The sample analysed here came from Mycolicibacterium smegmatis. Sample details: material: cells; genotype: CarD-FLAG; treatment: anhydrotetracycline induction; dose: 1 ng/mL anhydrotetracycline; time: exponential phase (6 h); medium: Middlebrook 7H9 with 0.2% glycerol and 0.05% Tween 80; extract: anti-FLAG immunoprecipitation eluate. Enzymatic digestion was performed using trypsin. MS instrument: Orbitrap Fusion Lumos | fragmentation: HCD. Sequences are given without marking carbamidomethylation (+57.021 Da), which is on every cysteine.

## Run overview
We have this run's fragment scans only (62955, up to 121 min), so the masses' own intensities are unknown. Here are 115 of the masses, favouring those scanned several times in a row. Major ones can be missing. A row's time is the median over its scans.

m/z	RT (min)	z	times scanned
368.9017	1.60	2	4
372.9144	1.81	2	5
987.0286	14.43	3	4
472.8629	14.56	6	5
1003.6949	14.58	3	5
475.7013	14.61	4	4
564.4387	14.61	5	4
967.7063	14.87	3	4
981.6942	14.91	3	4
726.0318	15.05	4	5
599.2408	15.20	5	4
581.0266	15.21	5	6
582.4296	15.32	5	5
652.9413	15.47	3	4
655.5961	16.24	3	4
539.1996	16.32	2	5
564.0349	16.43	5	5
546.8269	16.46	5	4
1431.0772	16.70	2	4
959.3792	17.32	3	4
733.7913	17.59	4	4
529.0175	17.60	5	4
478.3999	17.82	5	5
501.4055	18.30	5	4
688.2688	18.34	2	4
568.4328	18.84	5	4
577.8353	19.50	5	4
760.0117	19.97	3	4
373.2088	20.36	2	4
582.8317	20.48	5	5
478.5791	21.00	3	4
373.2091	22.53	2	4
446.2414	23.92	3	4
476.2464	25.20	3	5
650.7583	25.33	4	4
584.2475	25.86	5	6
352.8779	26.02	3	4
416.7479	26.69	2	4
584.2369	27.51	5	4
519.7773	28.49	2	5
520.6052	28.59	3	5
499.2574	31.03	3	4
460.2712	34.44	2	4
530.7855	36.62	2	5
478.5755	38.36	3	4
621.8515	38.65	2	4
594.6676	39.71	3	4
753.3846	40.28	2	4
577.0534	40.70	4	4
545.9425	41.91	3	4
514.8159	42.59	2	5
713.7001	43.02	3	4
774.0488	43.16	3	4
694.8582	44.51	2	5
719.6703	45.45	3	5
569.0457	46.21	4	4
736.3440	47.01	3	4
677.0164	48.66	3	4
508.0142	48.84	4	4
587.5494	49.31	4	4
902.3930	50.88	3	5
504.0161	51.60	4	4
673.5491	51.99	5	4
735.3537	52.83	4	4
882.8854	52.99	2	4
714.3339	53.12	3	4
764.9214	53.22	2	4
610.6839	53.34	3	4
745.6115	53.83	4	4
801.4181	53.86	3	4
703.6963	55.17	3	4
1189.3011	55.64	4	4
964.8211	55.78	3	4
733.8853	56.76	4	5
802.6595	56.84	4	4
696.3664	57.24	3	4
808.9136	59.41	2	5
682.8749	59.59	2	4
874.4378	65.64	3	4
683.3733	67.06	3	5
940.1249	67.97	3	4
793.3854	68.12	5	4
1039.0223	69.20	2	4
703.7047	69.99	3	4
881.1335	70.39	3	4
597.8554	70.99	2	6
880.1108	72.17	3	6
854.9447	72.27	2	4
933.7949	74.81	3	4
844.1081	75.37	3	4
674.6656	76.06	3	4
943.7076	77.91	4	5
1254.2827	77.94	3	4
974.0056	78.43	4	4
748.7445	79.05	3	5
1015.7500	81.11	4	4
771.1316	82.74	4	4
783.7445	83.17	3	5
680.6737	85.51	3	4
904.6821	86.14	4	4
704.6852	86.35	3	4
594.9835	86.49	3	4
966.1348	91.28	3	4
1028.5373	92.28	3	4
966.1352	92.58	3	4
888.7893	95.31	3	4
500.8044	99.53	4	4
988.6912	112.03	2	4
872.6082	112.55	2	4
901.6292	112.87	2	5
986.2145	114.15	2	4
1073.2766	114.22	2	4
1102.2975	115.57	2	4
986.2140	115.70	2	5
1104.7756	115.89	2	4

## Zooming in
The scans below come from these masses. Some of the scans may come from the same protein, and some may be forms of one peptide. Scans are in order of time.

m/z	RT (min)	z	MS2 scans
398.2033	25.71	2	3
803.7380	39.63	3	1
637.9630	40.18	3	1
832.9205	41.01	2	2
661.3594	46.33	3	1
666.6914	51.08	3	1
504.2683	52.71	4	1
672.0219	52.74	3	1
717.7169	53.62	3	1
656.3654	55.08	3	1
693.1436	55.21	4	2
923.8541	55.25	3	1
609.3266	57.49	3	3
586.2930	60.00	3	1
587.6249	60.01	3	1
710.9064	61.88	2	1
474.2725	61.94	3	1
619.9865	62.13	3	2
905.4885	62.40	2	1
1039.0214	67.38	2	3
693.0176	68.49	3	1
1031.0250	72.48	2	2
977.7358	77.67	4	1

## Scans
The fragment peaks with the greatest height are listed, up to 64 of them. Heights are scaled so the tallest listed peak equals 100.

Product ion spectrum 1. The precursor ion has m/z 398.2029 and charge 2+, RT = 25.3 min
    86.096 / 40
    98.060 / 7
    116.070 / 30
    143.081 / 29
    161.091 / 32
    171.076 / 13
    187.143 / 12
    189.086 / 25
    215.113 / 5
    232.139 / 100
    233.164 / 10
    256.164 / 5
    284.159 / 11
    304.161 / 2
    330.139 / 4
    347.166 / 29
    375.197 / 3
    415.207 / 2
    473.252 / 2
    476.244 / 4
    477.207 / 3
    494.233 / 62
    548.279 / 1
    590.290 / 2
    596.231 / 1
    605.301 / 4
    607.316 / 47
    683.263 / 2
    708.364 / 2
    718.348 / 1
Peptide matches:
  STLFDGR [0.99]
What each peak is: 86.096 immonium L/I, 161.091 a2, 171.076 b2-18, 189.086 b2, 215.113 y2-17, 232.139 y2, 284.159 b3-18, 304.161 y5^2, 330.139 y3-17, 347.166 y3, 477.207 y4-17, 494.233 y4, 590.290 y5-17, 607.316 y5, 708.364 y6

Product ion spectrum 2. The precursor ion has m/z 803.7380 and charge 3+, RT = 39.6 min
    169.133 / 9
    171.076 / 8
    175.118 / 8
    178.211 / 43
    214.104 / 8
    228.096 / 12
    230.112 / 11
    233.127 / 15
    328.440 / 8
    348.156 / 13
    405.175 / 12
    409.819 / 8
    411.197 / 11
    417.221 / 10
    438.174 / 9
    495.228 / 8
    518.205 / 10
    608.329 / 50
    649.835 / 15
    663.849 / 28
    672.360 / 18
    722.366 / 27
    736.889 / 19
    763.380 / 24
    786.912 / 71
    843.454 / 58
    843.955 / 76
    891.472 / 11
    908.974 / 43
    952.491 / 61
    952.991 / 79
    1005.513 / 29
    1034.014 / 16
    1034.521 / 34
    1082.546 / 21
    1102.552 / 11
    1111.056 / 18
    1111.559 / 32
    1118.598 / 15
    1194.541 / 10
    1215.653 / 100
Peptide matches:
  STGPYSMITQQPLGGKAQFGGQR [0.99]
What each peak is: 171.076 b2-18, 175.118 y1, 228.096 b3-18, 230.112 internal TQ, 348.156 internal PYS, 405.175 internal GPYS, 417.221 y4, 495.228 internal YSMI, 608.329 y12^2, 663.849 y13-17^2, 672.360 y13^2, 763.380 y7, 786.912 y15^2, 843.454 y16^2, 843.955 y16^2+i, 891.472 y8, 908.974 y17^2, 952.491 y18^2, 952.991 y18^2+i, 1005.513 y10, 1034.014 y19^2, 1034.521 y19^2+i, 1082.546 y20^2, 1102.552 y21-17^2, 1111.056 y21^2, 1111.559 y21^2+i, 1118.598 y11, 1194.541 b11, 1215.653 y12

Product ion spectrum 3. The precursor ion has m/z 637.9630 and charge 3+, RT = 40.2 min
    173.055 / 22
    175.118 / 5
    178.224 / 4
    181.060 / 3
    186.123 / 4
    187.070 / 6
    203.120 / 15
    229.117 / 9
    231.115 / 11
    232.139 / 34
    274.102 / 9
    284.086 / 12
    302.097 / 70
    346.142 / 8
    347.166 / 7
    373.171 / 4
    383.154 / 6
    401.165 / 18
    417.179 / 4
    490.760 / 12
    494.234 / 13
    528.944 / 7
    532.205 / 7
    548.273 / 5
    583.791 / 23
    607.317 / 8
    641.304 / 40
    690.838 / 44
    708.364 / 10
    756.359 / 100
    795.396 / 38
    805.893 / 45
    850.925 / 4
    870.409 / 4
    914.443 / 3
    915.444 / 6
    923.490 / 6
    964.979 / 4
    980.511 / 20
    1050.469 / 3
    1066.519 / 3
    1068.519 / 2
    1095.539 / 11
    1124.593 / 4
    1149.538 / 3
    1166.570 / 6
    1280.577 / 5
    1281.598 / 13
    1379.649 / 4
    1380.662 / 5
Compared with scan 1, this peptide measures about 1116.48 Da heavier. Recurring here: that scan's y2, y3, y4, y5 and y6.
Peptide matches:
  DGEVMVDADGKSTLFDGR [0.99]
What each peak is: 173.055 b2, 175.118 y1, 186.123 internal GK, 187.070 internal GE, 203.120 internal VM-28, 229.117 internal EV, 231.115 internal VM, 232.139 y2, 274.102 a3, 284.086 b3-18, 302.097 b3, 346.142 internal MVD, 347.166 y3, 373.171 a4, 383.154 b4-18, 401.165 b4, 417.179 internal GEVM, 490.760 y9^2, 494.234 y4, 532.205 b5, 548.273 y10^2, 583.791 y11^2, 607.317 y5, 641.304 y12^2, 690.838 y13^2, 708.364 y6, 756.359 y14^2, 795.396 y7, 805.893 y15^2, 870.409 y16^2, 923.490 y8, 980.511 y9, 1095.539 y10, 1166.570 y11, 1281.598 y12, 1380.662 y13

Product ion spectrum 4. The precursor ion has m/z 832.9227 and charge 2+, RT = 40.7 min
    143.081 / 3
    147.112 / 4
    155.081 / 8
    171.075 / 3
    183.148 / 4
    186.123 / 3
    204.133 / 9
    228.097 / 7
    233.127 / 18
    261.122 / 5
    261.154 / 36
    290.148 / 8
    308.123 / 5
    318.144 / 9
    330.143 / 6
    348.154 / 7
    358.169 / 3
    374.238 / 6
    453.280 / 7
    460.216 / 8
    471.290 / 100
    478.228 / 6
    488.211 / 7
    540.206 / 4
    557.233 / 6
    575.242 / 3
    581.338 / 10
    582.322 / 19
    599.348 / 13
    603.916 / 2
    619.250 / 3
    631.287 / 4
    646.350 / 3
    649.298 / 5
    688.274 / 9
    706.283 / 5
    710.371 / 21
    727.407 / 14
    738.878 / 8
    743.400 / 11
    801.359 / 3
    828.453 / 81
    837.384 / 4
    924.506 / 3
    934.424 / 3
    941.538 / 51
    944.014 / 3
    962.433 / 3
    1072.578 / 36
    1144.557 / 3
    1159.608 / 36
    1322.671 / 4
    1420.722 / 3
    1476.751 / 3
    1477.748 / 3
Relative to scan 2, this peptide measures about 744.36 Da lighter. Moved by the same mass, divided by the ion's charge: scan 2's y8 to 147.112 (y1 here), y10 to 261.154 (y3 here), y11 to 374.238 (y4 here), y12 to 471.290 (y5 here), y20^2 to 710.371 (y13^2 here).
Peptide matches:
  STGPYSMITQQPLGGK [0.99]
What each peak is: 147.112 y1, 155.081 internal GP, 171.075 b2-18, 186.123 y2-18, 204.133 y2, 228.097 b3-18, 233.127 internal PY-28, 261.122 internal PY, 261.154 y3, 318.144 internal GPY, 330.143 internal PYS-18, 348.154 internal PYS, 358.169 internal TQQ, 374.238 y4, 471.290 y5, 488.211 b5-18, 575.242 b6-18, 582.322 y6-17, 599.348 y6, 706.283 b7-18, 710.371 y13^2, 727.407 y7, 738.878 y14^2, 828.453 y8, 837.384 b8, 924.506 y9-17, 941.538 y9, 1072.578 y10, 1159.608 y11, 1322.671 y12, 1476.751 y14, 1477.748 y14+i

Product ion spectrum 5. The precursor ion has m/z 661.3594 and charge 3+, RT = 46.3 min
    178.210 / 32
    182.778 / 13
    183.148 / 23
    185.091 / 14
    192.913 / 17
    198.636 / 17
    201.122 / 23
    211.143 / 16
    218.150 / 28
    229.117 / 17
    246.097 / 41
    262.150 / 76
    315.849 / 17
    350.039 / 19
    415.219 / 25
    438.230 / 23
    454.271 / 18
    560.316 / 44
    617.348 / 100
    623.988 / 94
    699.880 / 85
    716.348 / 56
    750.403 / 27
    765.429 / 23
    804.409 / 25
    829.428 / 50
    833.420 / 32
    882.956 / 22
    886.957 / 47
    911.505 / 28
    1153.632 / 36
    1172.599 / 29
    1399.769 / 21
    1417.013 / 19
Peptide matches:
  RM[+15.9949]NIGQILETHLGWVAK [0.90]
What each peak is: 201.122 y2-17, 218.150 y2, 415.219 b7^2, 560.316 y5, 716.348 b6, 765.429 b7-64, 829.428 b7, 833.420 b14^2, 882.956 b15^2, 911.505 y8, 1153.632 y10, 1172.599 b10

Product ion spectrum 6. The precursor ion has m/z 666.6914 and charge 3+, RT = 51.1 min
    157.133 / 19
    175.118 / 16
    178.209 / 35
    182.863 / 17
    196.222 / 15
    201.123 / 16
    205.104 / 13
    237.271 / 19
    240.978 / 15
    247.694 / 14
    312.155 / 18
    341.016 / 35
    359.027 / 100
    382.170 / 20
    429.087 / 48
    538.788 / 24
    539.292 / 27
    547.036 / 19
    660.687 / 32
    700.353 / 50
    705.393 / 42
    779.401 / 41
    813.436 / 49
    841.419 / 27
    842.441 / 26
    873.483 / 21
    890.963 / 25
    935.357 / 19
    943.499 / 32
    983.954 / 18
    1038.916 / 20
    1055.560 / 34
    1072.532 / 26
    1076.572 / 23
Peptide matches:
  RMNIGQILETHLGW[+31.9898]VAK [0.85]
What each peak is: 201.123 y2-17, 660.687 precursor-18^3, 700.353 b6, 705.393 y6, 813.436 b7, 841.419 b14^2, 842.441 y7, 890.963 b15^2, 943.499 y8, 1055.560 b9, 1072.532 y9

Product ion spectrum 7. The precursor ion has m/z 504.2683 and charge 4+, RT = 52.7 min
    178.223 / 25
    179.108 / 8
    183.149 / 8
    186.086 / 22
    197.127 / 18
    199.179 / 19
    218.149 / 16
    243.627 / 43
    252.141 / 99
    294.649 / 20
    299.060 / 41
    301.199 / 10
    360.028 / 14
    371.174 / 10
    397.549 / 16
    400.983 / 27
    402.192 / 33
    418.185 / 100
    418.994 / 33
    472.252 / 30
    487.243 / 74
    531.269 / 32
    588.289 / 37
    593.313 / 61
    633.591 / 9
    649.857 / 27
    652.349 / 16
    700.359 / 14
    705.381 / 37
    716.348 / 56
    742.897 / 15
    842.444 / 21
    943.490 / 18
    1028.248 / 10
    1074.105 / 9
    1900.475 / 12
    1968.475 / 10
Relative to scan 6, this peptide measures about 15.99 Da heavier. The peaks in common include scan 6's y7 and y8. Shifted by that mass: scan 6's b6 to 716.348.
Peptide matches:
  RM[+15.9949]NIGQILETHLGW[+31.9898]VAK [0.85]
What each peak is: 186.086 internal GQ, 218.149 y2, 294.649 b5^2, 418.185 b3, 472.252 y8^2, 531.269 b4, 588.289 b5, 593.313 y10^2, 649.857 y11^2, 652.349 b6-64, 716.348 b6, 842.444 y7, 943.490 y8

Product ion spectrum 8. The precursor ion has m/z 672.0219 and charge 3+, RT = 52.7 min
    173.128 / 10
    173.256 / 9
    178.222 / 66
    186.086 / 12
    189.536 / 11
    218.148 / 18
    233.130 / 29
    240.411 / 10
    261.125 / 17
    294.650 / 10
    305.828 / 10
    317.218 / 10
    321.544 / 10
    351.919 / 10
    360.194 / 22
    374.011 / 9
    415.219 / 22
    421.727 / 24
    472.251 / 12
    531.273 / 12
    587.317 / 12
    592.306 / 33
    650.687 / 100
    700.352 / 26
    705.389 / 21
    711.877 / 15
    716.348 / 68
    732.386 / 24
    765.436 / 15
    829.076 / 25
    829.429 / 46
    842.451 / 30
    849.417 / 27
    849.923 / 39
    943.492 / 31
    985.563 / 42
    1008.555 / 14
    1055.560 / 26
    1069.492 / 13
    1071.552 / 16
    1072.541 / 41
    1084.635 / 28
Same neutral mass as scan 7, in a different charge state and at about the same time. Shared peaks include that scan's b4, b5^2, b6, y2, y7, y8 and y8^2.
Peptide matches:
  RM[+15.9949]NIGQILETHLGW[+31.9898]VAK [0.90]
What each peak is: 186.086 internal GQ, 218.148 y2, 294.650 b5^2, 317.218 y3, 415.219 b7^2, 421.727 y7^2, 472.251 y8^2, 531.273 b4, 592.306 y5, 650.687 precursor-64^3, 705.389 y6, 711.877 b12^2, 716.348 b6, 765.436 b7-64, 829.429 b7, 842.451 y7, 849.417 b14^2, 849.923 b14^2+i, 943.492 y8, 1071.552 b9, 1072.541 y9

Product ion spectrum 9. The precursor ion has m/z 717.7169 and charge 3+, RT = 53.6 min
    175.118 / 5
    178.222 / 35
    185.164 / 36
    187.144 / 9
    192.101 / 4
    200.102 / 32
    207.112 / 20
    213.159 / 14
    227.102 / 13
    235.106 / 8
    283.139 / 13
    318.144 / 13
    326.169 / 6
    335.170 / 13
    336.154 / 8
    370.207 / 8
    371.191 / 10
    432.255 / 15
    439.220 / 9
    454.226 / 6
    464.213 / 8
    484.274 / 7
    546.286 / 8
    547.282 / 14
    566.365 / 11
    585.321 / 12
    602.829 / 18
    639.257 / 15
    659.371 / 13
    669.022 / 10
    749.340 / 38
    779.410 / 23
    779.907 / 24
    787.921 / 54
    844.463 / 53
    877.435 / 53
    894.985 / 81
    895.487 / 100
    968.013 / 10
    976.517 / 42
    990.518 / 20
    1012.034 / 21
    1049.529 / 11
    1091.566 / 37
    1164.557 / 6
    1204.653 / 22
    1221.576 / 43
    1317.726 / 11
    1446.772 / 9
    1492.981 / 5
Peptide matches:
  GAAYTLQELLTIKSDDTVGR [0.99]
What each peak is: 175.118 y1, 200.102 b3, 207.112 internal AY-28, 235.106 internal AY, 318.144 internal AYT-18, 336.154 internal AYT, 371.191 internal LQE, 432.255 y4, 439.220 y8^2, 464.213 b5, 484.274 internal LQEL, 546.286 y10^2, 547.282 y5, 602.829 y11^2, 659.371 y12^2, 749.340 y7, 779.410 y14-17^2, 779.907 y14-17^2+i, 787.921 y14^2, 844.463 y15^2, 877.435 y8, 894.985 y16^2, 895.487 y16^2+i, 968.013 y17-17^2, 976.517 y17^2, 990.518 y9, 1012.034 y18^2, 1091.566 y10, 1204.653 y11, 1317.726 y12, 1446.772 y13

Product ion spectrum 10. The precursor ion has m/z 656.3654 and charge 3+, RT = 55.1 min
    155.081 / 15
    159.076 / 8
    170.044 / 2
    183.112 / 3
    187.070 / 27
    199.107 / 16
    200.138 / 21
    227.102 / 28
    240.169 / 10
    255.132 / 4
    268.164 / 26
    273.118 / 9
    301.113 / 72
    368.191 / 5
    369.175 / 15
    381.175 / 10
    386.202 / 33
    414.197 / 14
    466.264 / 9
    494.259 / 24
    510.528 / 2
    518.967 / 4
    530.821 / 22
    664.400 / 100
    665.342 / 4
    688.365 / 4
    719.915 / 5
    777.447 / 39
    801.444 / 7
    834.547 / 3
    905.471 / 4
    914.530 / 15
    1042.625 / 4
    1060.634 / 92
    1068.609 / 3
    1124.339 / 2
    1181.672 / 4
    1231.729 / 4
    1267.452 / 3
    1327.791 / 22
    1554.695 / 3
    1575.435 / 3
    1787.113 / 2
Peptide matches:
  GENIPEPGIPESFKVLLK [0.90]
What each peak is: 155.081 internal PG, 159.076 a2, 187.070 b2, 199.107 internal PE-28, 227.102 internal PE, 268.164 internal PGI, 273.118 a3, 301.113 b3, 381.175 internal PEPG, 386.202 a4, 414.197 b4, 494.259 internal PEPGI, 530.821 y9^2, 664.400 y12^2, 688.365 internal PESFKV, 719.915 y13-18^2, 777.447 y14^2, 834.547 y7, 1042.625 y9-18, 1060.634 y9, 1327.791 y12

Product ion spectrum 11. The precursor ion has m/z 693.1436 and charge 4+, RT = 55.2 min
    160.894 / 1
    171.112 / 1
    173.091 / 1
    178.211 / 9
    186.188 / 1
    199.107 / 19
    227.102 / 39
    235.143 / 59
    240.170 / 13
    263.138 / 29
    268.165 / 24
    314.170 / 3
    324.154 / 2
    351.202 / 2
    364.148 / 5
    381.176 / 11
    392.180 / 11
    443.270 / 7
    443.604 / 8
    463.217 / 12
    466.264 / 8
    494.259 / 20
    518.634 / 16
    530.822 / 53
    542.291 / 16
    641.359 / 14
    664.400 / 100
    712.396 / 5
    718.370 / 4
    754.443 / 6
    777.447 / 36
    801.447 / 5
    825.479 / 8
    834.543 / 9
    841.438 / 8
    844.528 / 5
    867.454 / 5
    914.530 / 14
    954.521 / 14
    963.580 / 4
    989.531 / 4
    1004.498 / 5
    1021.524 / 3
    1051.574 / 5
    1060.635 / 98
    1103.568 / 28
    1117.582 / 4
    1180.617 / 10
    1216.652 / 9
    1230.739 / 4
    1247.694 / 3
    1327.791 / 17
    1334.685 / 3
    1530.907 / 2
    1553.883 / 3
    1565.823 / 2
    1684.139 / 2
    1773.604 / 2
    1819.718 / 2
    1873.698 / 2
Compared with scan 10, the neutral mass is about 802.47 Da heavier. Recurring here: scan 10's y7, y9, y9^2, y12, y12^2 and y14^2. Moved by the same mass: that scan's b2 to 989.531 (b9 here), b3 to 1103.568 (b10 here), b4 to 1216.652 (b11 here).
Peptide matches:
  VYEAIVKGENIPEPGIPESFKVLLK [0.90]
What each peak is: 171.112 internal GI, 199.107 internal PE-28, 227.102 internal PE, 235.143 a2, 263.138 b2, 268.165 internal PGI, 314.170 internal EAI, 324.154 internal PEP, 364.148 internal YEA, 381.176 internal PEPG, 392.180 b3, 443.270 y12^3, 443.604 y12^3+i, 463.217 b4, 494.259 internal PEPGI, 518.634 y14^3, 530.822 y9^2, 664.400 y12^2, 777.447 y14^2, 825.479 y15-17^2, 834.543 y7, 963.580 y8, 989.531 b9, 1060.635 y9, 1103.568 b10, 1216.652 b11, 1230.739 y11, 1327.791 y12, 1553.883 y14

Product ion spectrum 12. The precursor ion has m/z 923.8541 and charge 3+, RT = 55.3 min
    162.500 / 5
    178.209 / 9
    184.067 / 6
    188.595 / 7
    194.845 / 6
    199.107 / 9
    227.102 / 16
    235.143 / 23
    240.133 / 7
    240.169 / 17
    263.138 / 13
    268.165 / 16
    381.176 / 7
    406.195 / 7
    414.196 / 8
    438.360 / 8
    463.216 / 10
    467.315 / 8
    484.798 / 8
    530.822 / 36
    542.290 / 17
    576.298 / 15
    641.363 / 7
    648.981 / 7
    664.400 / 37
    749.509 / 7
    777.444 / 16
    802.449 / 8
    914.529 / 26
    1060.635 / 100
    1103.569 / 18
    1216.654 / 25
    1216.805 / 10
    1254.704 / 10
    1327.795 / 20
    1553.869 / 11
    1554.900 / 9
The same neutral mass as scan 11, in a different charge state and at about the same time. The peaks in common include that scan's b4, b10, b11, y9, y9^2, y12, y12^2 and y14^2.
Peptide matches:
  VYEAIVKGENIPEPGIPESFKVLLK [0.90]
What each peak is: 199.107 internal PE-28, 227.102 internal PE, 235.143 a2, 263.138 b2, 268.165 internal PGI, 381.176 internal PEPG, 414.196 internal GENI, 463.216 b4, 530.822 y9^2, 576.298 b5, 664.400 y12^2, 777.444 y14^2, 1060.635 y9, 1103.569 b10, 1216.654 b11, 1327.795 y12

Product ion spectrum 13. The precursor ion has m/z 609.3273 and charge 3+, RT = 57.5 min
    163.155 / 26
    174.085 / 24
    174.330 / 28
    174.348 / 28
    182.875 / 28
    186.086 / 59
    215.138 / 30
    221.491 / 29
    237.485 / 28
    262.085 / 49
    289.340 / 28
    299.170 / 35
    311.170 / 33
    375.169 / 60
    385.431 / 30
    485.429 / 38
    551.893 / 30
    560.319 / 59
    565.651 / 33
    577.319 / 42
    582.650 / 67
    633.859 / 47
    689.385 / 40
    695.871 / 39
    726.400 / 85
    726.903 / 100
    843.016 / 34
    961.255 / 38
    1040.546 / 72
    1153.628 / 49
Peptide matches:
  M[+15.9949]NIGQILETHLGWVAK [0.90]
What each peak is: 262.085 b2, 299.170 internal IGQ, 311.170 b3-64, 375.169 b3, 560.319 y5, 577.319 y10^2, 633.859 y11^2, 689.385 y12-17^2, 726.400 y13^2, 726.903 y13^2+i, 1040.546 y9, 1153.628 y10

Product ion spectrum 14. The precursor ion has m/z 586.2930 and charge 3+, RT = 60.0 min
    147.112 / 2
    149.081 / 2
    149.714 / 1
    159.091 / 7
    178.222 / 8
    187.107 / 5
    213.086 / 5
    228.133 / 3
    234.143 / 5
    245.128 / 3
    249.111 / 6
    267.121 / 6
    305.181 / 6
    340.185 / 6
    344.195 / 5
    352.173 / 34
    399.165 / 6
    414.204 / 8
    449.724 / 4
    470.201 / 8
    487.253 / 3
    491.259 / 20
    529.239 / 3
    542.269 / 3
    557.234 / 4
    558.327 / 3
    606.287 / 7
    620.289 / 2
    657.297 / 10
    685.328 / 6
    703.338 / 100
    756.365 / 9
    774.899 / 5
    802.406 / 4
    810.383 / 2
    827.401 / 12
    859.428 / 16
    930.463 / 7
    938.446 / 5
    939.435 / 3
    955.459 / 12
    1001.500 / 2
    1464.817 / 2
Peptide matches:
  AGWNIDVAAGVPDWASK [0.99]
What each peak is: 147.112 y1, 159.091 immonium W, 213.086 internal PD, 228.133 internal NI, 234.143 y2, 305.181 y3, 352.173 y6^2, 399.165 internal PDW, 470.201 internal PDWA, 491.259 y4, 529.239 internal WNID, 542.269 b5, 557.234 internal PDWAS, 606.287 y5, 657.297 b6, 685.328 y6-18, 703.338 y6, 756.365 b7, 802.406 y7, 827.401 b8, 859.428 y8, 930.463 y9, 955.459 b10, 1001.500 y10

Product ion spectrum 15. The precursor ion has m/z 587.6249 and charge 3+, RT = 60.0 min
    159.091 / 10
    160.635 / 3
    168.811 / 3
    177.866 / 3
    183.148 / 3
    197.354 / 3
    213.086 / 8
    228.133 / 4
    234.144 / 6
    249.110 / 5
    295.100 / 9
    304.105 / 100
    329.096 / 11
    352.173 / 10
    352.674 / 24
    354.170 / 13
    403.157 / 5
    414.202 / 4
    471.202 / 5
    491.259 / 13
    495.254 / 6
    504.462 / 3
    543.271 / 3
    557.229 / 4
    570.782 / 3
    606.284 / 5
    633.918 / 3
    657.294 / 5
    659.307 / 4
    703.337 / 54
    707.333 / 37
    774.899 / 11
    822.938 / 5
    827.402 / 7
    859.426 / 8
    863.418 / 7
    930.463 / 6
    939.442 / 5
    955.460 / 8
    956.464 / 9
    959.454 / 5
Peptide matches: unknown

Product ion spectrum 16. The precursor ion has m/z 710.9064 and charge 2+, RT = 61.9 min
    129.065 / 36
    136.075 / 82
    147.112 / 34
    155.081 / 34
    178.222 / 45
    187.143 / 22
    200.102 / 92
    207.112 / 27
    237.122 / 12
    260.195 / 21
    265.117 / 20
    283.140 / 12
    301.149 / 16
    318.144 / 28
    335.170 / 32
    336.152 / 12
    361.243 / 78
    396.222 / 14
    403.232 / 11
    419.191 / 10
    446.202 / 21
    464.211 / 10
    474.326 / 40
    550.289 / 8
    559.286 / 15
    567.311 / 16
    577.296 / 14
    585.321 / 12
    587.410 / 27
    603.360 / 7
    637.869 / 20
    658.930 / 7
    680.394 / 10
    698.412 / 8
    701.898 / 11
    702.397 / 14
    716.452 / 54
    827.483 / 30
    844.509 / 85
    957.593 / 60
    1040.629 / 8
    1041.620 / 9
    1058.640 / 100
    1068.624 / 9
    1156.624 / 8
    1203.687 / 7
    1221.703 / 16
Against scan 9, this peptide measures about 730.33 Da lighter. Recurring here: that scan's b3 and b5. Moved by the same mass: that scan's y9 to 260.195 (y2 here), y10 to 361.243 (y3 here), y11 to 474.326 (y4 here), y12 to 587.410 (y5 here), y13 to 716.452 (y6 here).
Peptide matches:
  GAAYTLQELLTIK [0.99]
What each peak is: 129.065 b2, 136.075 immonium Y, 147.112 y1, 200.102 b3, 237.122 internal YT-28, 260.195 y2, 265.117 internal YT, 318.144 internal AYT-18, 336.152 internal AYT, 361.243 y3, 446.202 b5-18, 464.211 b5, 474.326 y4, 559.286 b6-18, 577.296 b6, 587.410 y5, 637.869 y11-18^2, 701.898 precursor-18^2, 702.397 precursor-18^2+i, 716.452 y6, 827.483 y7-17, 844.509 y7, 957.593 y8, 1040.629 y9-18, 1041.620 y9-17, 1058.640 y9, 1203.687 y10-18, 1221.703 y10

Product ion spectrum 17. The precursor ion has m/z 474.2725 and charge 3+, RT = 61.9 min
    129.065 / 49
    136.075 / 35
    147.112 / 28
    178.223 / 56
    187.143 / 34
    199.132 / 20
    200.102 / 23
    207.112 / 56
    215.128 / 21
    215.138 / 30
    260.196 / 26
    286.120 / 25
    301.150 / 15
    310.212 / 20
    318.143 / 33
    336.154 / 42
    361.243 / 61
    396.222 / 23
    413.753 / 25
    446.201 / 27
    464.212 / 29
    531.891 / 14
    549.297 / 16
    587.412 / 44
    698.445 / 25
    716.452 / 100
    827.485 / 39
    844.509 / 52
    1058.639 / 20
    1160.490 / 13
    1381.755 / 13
The same neutral mass as scan 16, at another charge and at about the same time. Shared peaks include that scan's b5, y1, y2, y3, y5, y6, y7 and y9.
Peptide matches:
  GAAYTLQELLTIK [0.99]
What each peak is: 129.065 b2, 136.075 immonium Y, 147.112 y1, 187.143 internal TL-28, 200.102 b3, 215.138 internal TL, 260.196 y2, 318.143 internal AYT-18, 336.154 internal AYT, 361.243 y3, 413.753 y7-18^2, 446.201 b5-18, 464.212 b5, 587.412 y5, 698.445 y6-18, 716.452 y6, 827.485 y7-17, 844.509 y7, 1058.639 y9

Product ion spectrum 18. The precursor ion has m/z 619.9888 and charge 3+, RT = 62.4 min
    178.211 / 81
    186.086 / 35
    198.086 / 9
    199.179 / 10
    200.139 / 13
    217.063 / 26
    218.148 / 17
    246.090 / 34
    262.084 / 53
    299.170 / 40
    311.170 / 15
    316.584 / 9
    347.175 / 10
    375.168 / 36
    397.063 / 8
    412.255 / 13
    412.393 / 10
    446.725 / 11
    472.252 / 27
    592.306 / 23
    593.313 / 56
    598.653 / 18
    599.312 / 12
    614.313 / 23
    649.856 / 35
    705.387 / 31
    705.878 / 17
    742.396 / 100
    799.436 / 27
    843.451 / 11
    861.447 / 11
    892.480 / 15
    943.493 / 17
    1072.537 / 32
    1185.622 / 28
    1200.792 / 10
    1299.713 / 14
Relative to scan 13, the neutral mass is about 31.98 Da heavier. Shared peaks include that scan's b2 and b3. Shifted by that mass, divided by the ion's charge: that scan's y5 to 592.306, y9 to 1072.537, y10 to 1185.622, y10^2 to 593.313, y11^2 to 649.856.
Peptide matches:
  M[+15.9949]NIGQILETHLGW[+31.9898]VAK [0.85]
What each peak is: 186.086 internal GQ, 198.086 b2-64, 200.139 y2-18, 218.148 y2, 262.084 b2, 299.170 internal IGQ, 311.170 b3-64, 347.175 a3, 375.168 b3, 412.255 internal IGQI, 472.252 y8^2, 592.306 y5, 593.313 y10^2, 598.653 precursor-64^3, 614.313 precursor-17^3, 649.856 y11^2, 705.387 y6, 742.396 y13^2, 943.493 y8, 1072.537 y9, 1185.622 y10

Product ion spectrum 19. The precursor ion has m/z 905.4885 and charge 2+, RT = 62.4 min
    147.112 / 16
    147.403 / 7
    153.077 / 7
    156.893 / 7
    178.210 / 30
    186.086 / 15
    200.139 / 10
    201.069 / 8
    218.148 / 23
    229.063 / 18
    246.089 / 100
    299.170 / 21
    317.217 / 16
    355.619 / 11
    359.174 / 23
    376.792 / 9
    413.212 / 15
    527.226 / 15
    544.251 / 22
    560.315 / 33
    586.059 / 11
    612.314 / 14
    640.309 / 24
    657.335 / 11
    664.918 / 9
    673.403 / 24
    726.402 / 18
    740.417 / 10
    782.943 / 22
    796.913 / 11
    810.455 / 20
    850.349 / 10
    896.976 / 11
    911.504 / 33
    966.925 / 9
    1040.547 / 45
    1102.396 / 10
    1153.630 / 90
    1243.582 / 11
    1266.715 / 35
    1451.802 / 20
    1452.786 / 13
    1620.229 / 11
Compared with scan 13, the neutral mass is about 16.00 Da lighter. The peaks in common include scan 13's y5, y9, y10 and y13^2. Moved by the same mass: scan 13's b2 to 246.089, b3 to 359.174.
Peptide matches:
  MNIGQILETHLGWVAK [0.99]
What each peak is: 147.112 y1, 186.086 internal GQ, 200.139 y2-18, 218.148 y2, 229.063 b2-17, 246.089 b2, 299.170 internal IGQ, 317.217 y3, 359.174 b3, 413.212 internal NIGQ, 527.226 b5-17, 544.251 b5, 560.315 y5, 640.309 b6-17, 657.335 b6, 673.403 y6, 726.402 y13^2, 782.943 y14^2, 796.913 b14^2, 810.455 y7, 896.976 precursor-17^2, 911.504 y8, 1040.547 y9, 1153.630 y10, 1266.715 y11, 1451.802 y13

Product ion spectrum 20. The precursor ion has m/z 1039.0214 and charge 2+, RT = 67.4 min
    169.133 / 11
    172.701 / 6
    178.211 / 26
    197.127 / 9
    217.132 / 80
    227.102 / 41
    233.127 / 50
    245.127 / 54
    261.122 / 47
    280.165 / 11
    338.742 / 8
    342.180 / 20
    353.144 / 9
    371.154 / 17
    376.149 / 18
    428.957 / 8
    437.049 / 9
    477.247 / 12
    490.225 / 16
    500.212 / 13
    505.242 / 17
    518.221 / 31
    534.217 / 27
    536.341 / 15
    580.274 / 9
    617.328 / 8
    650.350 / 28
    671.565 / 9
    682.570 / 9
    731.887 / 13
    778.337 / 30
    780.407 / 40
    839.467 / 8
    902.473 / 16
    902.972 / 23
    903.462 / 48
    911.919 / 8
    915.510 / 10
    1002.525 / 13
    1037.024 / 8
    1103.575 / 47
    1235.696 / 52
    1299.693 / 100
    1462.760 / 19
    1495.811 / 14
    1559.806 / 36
Peptide matches:
  SGEPFPYPVTVGYM[+15.9949]YILK [0.99]
What each peak is: 169.133 internal PV-28, 197.127 internal PV, 217.132 internal PF-28, 227.102 internal EP, 233.127 internal PY-28, 245.127 internal PF, 261.122 internal PY, 342.180 internal PFP, 353.144 b4-18, 371.154 b4, 490.225 a5, 500.212 b5-18, 505.242 internal PFPY, 518.221 b5, 536.341 y4, 617.328 internal PVTVGY, 650.350 y11^2, 731.887 y12^2, 778.337 b7, 780.407 y13^2, 839.467 y7-64, 902.473 y15^2, 902.972 y15^2+i, 903.462 y7, 1002.525 y8, 1103.575 y9, 1235.696 y11-64, 1299.693 y11, 1462.760 y12, 1495.811 y13-64, 1559.806 y13

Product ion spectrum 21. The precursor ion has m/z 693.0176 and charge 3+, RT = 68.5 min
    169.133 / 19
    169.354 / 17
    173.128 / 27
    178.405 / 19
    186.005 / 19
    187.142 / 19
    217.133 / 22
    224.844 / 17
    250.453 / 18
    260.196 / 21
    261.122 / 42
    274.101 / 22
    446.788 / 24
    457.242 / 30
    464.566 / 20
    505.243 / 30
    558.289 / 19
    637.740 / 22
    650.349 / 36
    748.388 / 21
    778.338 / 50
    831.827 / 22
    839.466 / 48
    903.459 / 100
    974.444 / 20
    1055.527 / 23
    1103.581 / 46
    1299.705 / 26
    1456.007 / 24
The same neutral mass as scan 20, in a different charge state. Recurring here: scan 20's b7, y7, y9, y11 and y11^2.
Peptide matches:
  SGEPFPYPVTVGYM[+15.9949]YILK [0.90]
What each peak is: 187.142 y3^2, 260.196 y2, 261.122 internal PY, 274.101 b3, 457.242 internal PYPV, 505.243 internal PFPY, 558.289 internal PYPVT, 650.349 y11^2, 778.338 b7, 839.466 y7-64, 903.459 y7, 974.444 b9, 1103.581 y9, 1299.705 y11

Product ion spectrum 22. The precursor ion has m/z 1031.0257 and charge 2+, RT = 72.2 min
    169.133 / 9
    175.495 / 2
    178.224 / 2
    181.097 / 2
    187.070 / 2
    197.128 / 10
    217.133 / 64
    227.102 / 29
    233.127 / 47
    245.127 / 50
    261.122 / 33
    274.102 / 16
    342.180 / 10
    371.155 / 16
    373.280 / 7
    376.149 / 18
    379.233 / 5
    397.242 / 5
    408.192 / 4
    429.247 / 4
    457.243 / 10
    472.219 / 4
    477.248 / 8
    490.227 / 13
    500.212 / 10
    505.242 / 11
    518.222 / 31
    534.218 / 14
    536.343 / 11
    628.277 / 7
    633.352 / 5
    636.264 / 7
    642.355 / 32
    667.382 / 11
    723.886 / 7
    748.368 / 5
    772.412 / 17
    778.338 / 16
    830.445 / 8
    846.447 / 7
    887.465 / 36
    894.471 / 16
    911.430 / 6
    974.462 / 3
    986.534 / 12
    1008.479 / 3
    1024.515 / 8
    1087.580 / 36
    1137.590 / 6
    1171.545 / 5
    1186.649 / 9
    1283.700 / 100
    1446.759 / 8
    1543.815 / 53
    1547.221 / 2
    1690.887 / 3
Relative to scan 20, the neutral mass is about 15.99 Da lighter. The peaks in common include scan 20's b4, b5, b7 and y4. Moved by the same mass, divided by the ion's charge: that scan's y7 to 887.465, y8 to 986.534, y9 to 1087.580, y11 to 1283.700, y11^2 to 642.355.
Peptide matches:
  SGEPFPYPVTVGYMYILK [0.99]
What each peak is: 169.133 internal PV-28, 187.070 internal GE, 197.128 internal PV, 217.133 internal PF-28, 227.102 internal EP, 233.127 internal PY-28, 245.127 internal PF, 261.122 internal PY, 274.102 b3, 342.180 internal PFP, 371.155 b4, 373.280 y3, 397.242 internal PVTV, 408.192 internal FPY, 457.243 internal PYPV, 490.227 a5, 500.212 b5-18, 505.242 internal PFPY, 518.222 b5, 536.343 y4, 633.352 y11-18^2, 642.355 y11^2, 667.382 y5, 723.886 y12^2, 772.412 y13^2, 778.338 b7, 830.445 y6, 887.465 y7, 894.471 y15^2, 974.462 b9, 986.534 y8, 1087.580 y9, 1186.649 y10, 1283.700 y11, 1446.759 y12, 1543.815 y13, 1690.887 y14

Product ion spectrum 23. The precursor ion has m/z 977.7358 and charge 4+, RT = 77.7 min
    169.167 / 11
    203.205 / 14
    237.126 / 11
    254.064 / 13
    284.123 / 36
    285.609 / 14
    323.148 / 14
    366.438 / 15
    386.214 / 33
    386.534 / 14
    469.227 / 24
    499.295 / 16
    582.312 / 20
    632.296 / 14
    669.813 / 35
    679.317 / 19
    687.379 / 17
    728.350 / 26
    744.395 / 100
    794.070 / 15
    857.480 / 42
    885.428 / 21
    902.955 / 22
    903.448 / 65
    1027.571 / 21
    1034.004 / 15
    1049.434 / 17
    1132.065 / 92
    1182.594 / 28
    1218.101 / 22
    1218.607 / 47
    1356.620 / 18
Peptide matches:
  LPEELYSAPADSTVATPVFDGAQEGELAGLLGSTLPNR with a sodium ion in place of a proton (+21.982 Da) (unlocalised) [0.40]
What each peak is: 284.123 internal PAD, 386.214 y3, 469.227 b4, 499.295 y4, 582.312 b5, 687.379 y6, 744.395 y7, 857.480 y8, 885.428 b8-18, 902.955 y18^2, 903.448 b8, 1027.571 y10, 1034.004 y20^2, 1132.065 y22^2, 1182.594 y23^2, 1218.101 y24^2, 1218.607 y24^2+i, 1356.620 b13-18

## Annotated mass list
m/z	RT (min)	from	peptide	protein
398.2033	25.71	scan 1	STLFDGR	rpoB
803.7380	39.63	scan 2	STGPYSMITQQPLGGKAQFGGQR	rpoB
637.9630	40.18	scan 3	DGEVMVDADGKSTLFDGR	rpoB
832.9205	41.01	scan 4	STGPYSMITQQPLGGK	rpoB
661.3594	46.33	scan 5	RM[+15.9949]NIGQILETHLGWVAK	rpoB
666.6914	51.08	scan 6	RMNIGQILETHLGW[+31.9898]VAK	rpoB
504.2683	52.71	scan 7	RM[+15.9949]NIGQILETHLGW[+31.9898]VAK	rpoB
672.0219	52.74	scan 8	RM[+15.9949]NIGQILETHLGW[+31.9898]VAK	rpoB
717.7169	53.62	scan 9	GAAYTLQELLTIKSDDTVGR	rpoB
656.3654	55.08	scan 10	GENIPEPGIPESFKVLLK	rpoB
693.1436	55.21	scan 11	VYEAIVKGENIPEPGIPESFKVLLK	rpoB
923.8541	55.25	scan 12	VYEAIVKGENIPEPGIPESFKVLLK	rpoB
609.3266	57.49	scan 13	M[+15.9949]NIGQILETHLGWVAK	rpoB
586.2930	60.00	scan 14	AGWNIDVAAGVPDWASK	rpoB
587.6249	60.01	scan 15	not assigned	-
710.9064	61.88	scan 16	GAAYTLQELLTIK	rpoB
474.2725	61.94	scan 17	GAAYTLQELLTIK	rpoB
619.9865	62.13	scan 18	M[+15.9949]NIGQILETHLGW[+31.9898]VAK	rpoB
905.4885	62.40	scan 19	MNIGQILETHLGWVAK	rpoB
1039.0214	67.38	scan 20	SGEPFPYPVTVGYM[+15.9949]YILK	rpoB
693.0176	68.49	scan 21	SGEPFPYPVTVGYM[+15.9949]YILK	rpoB
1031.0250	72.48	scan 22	SGEPFPYPVTVGYMYILK	rpoB
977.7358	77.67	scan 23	LPEELYSAPADSTVATPVFDGAQEGELAGLLGSTLPNR plus a sodium ion in place of a proton (+21.982 Da), site not determined (only a guess)	rpoB, if the peptide is right

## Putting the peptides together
- Scans 1, 2, 3, 4, 5, 6, 7, 8, 9, 10, 11, 12, 13, 14, 16, 17, 18, 19, 20, 21 and 22: 12 peptides of DNA-directed RNA polymerase subunit beta (rpoB, P60281). These scans cover residues 916-949, 988-1023, 1036-1058, 1071-1090 and 1093-1117 of its 1169 residues. Scan 23 may belong here too.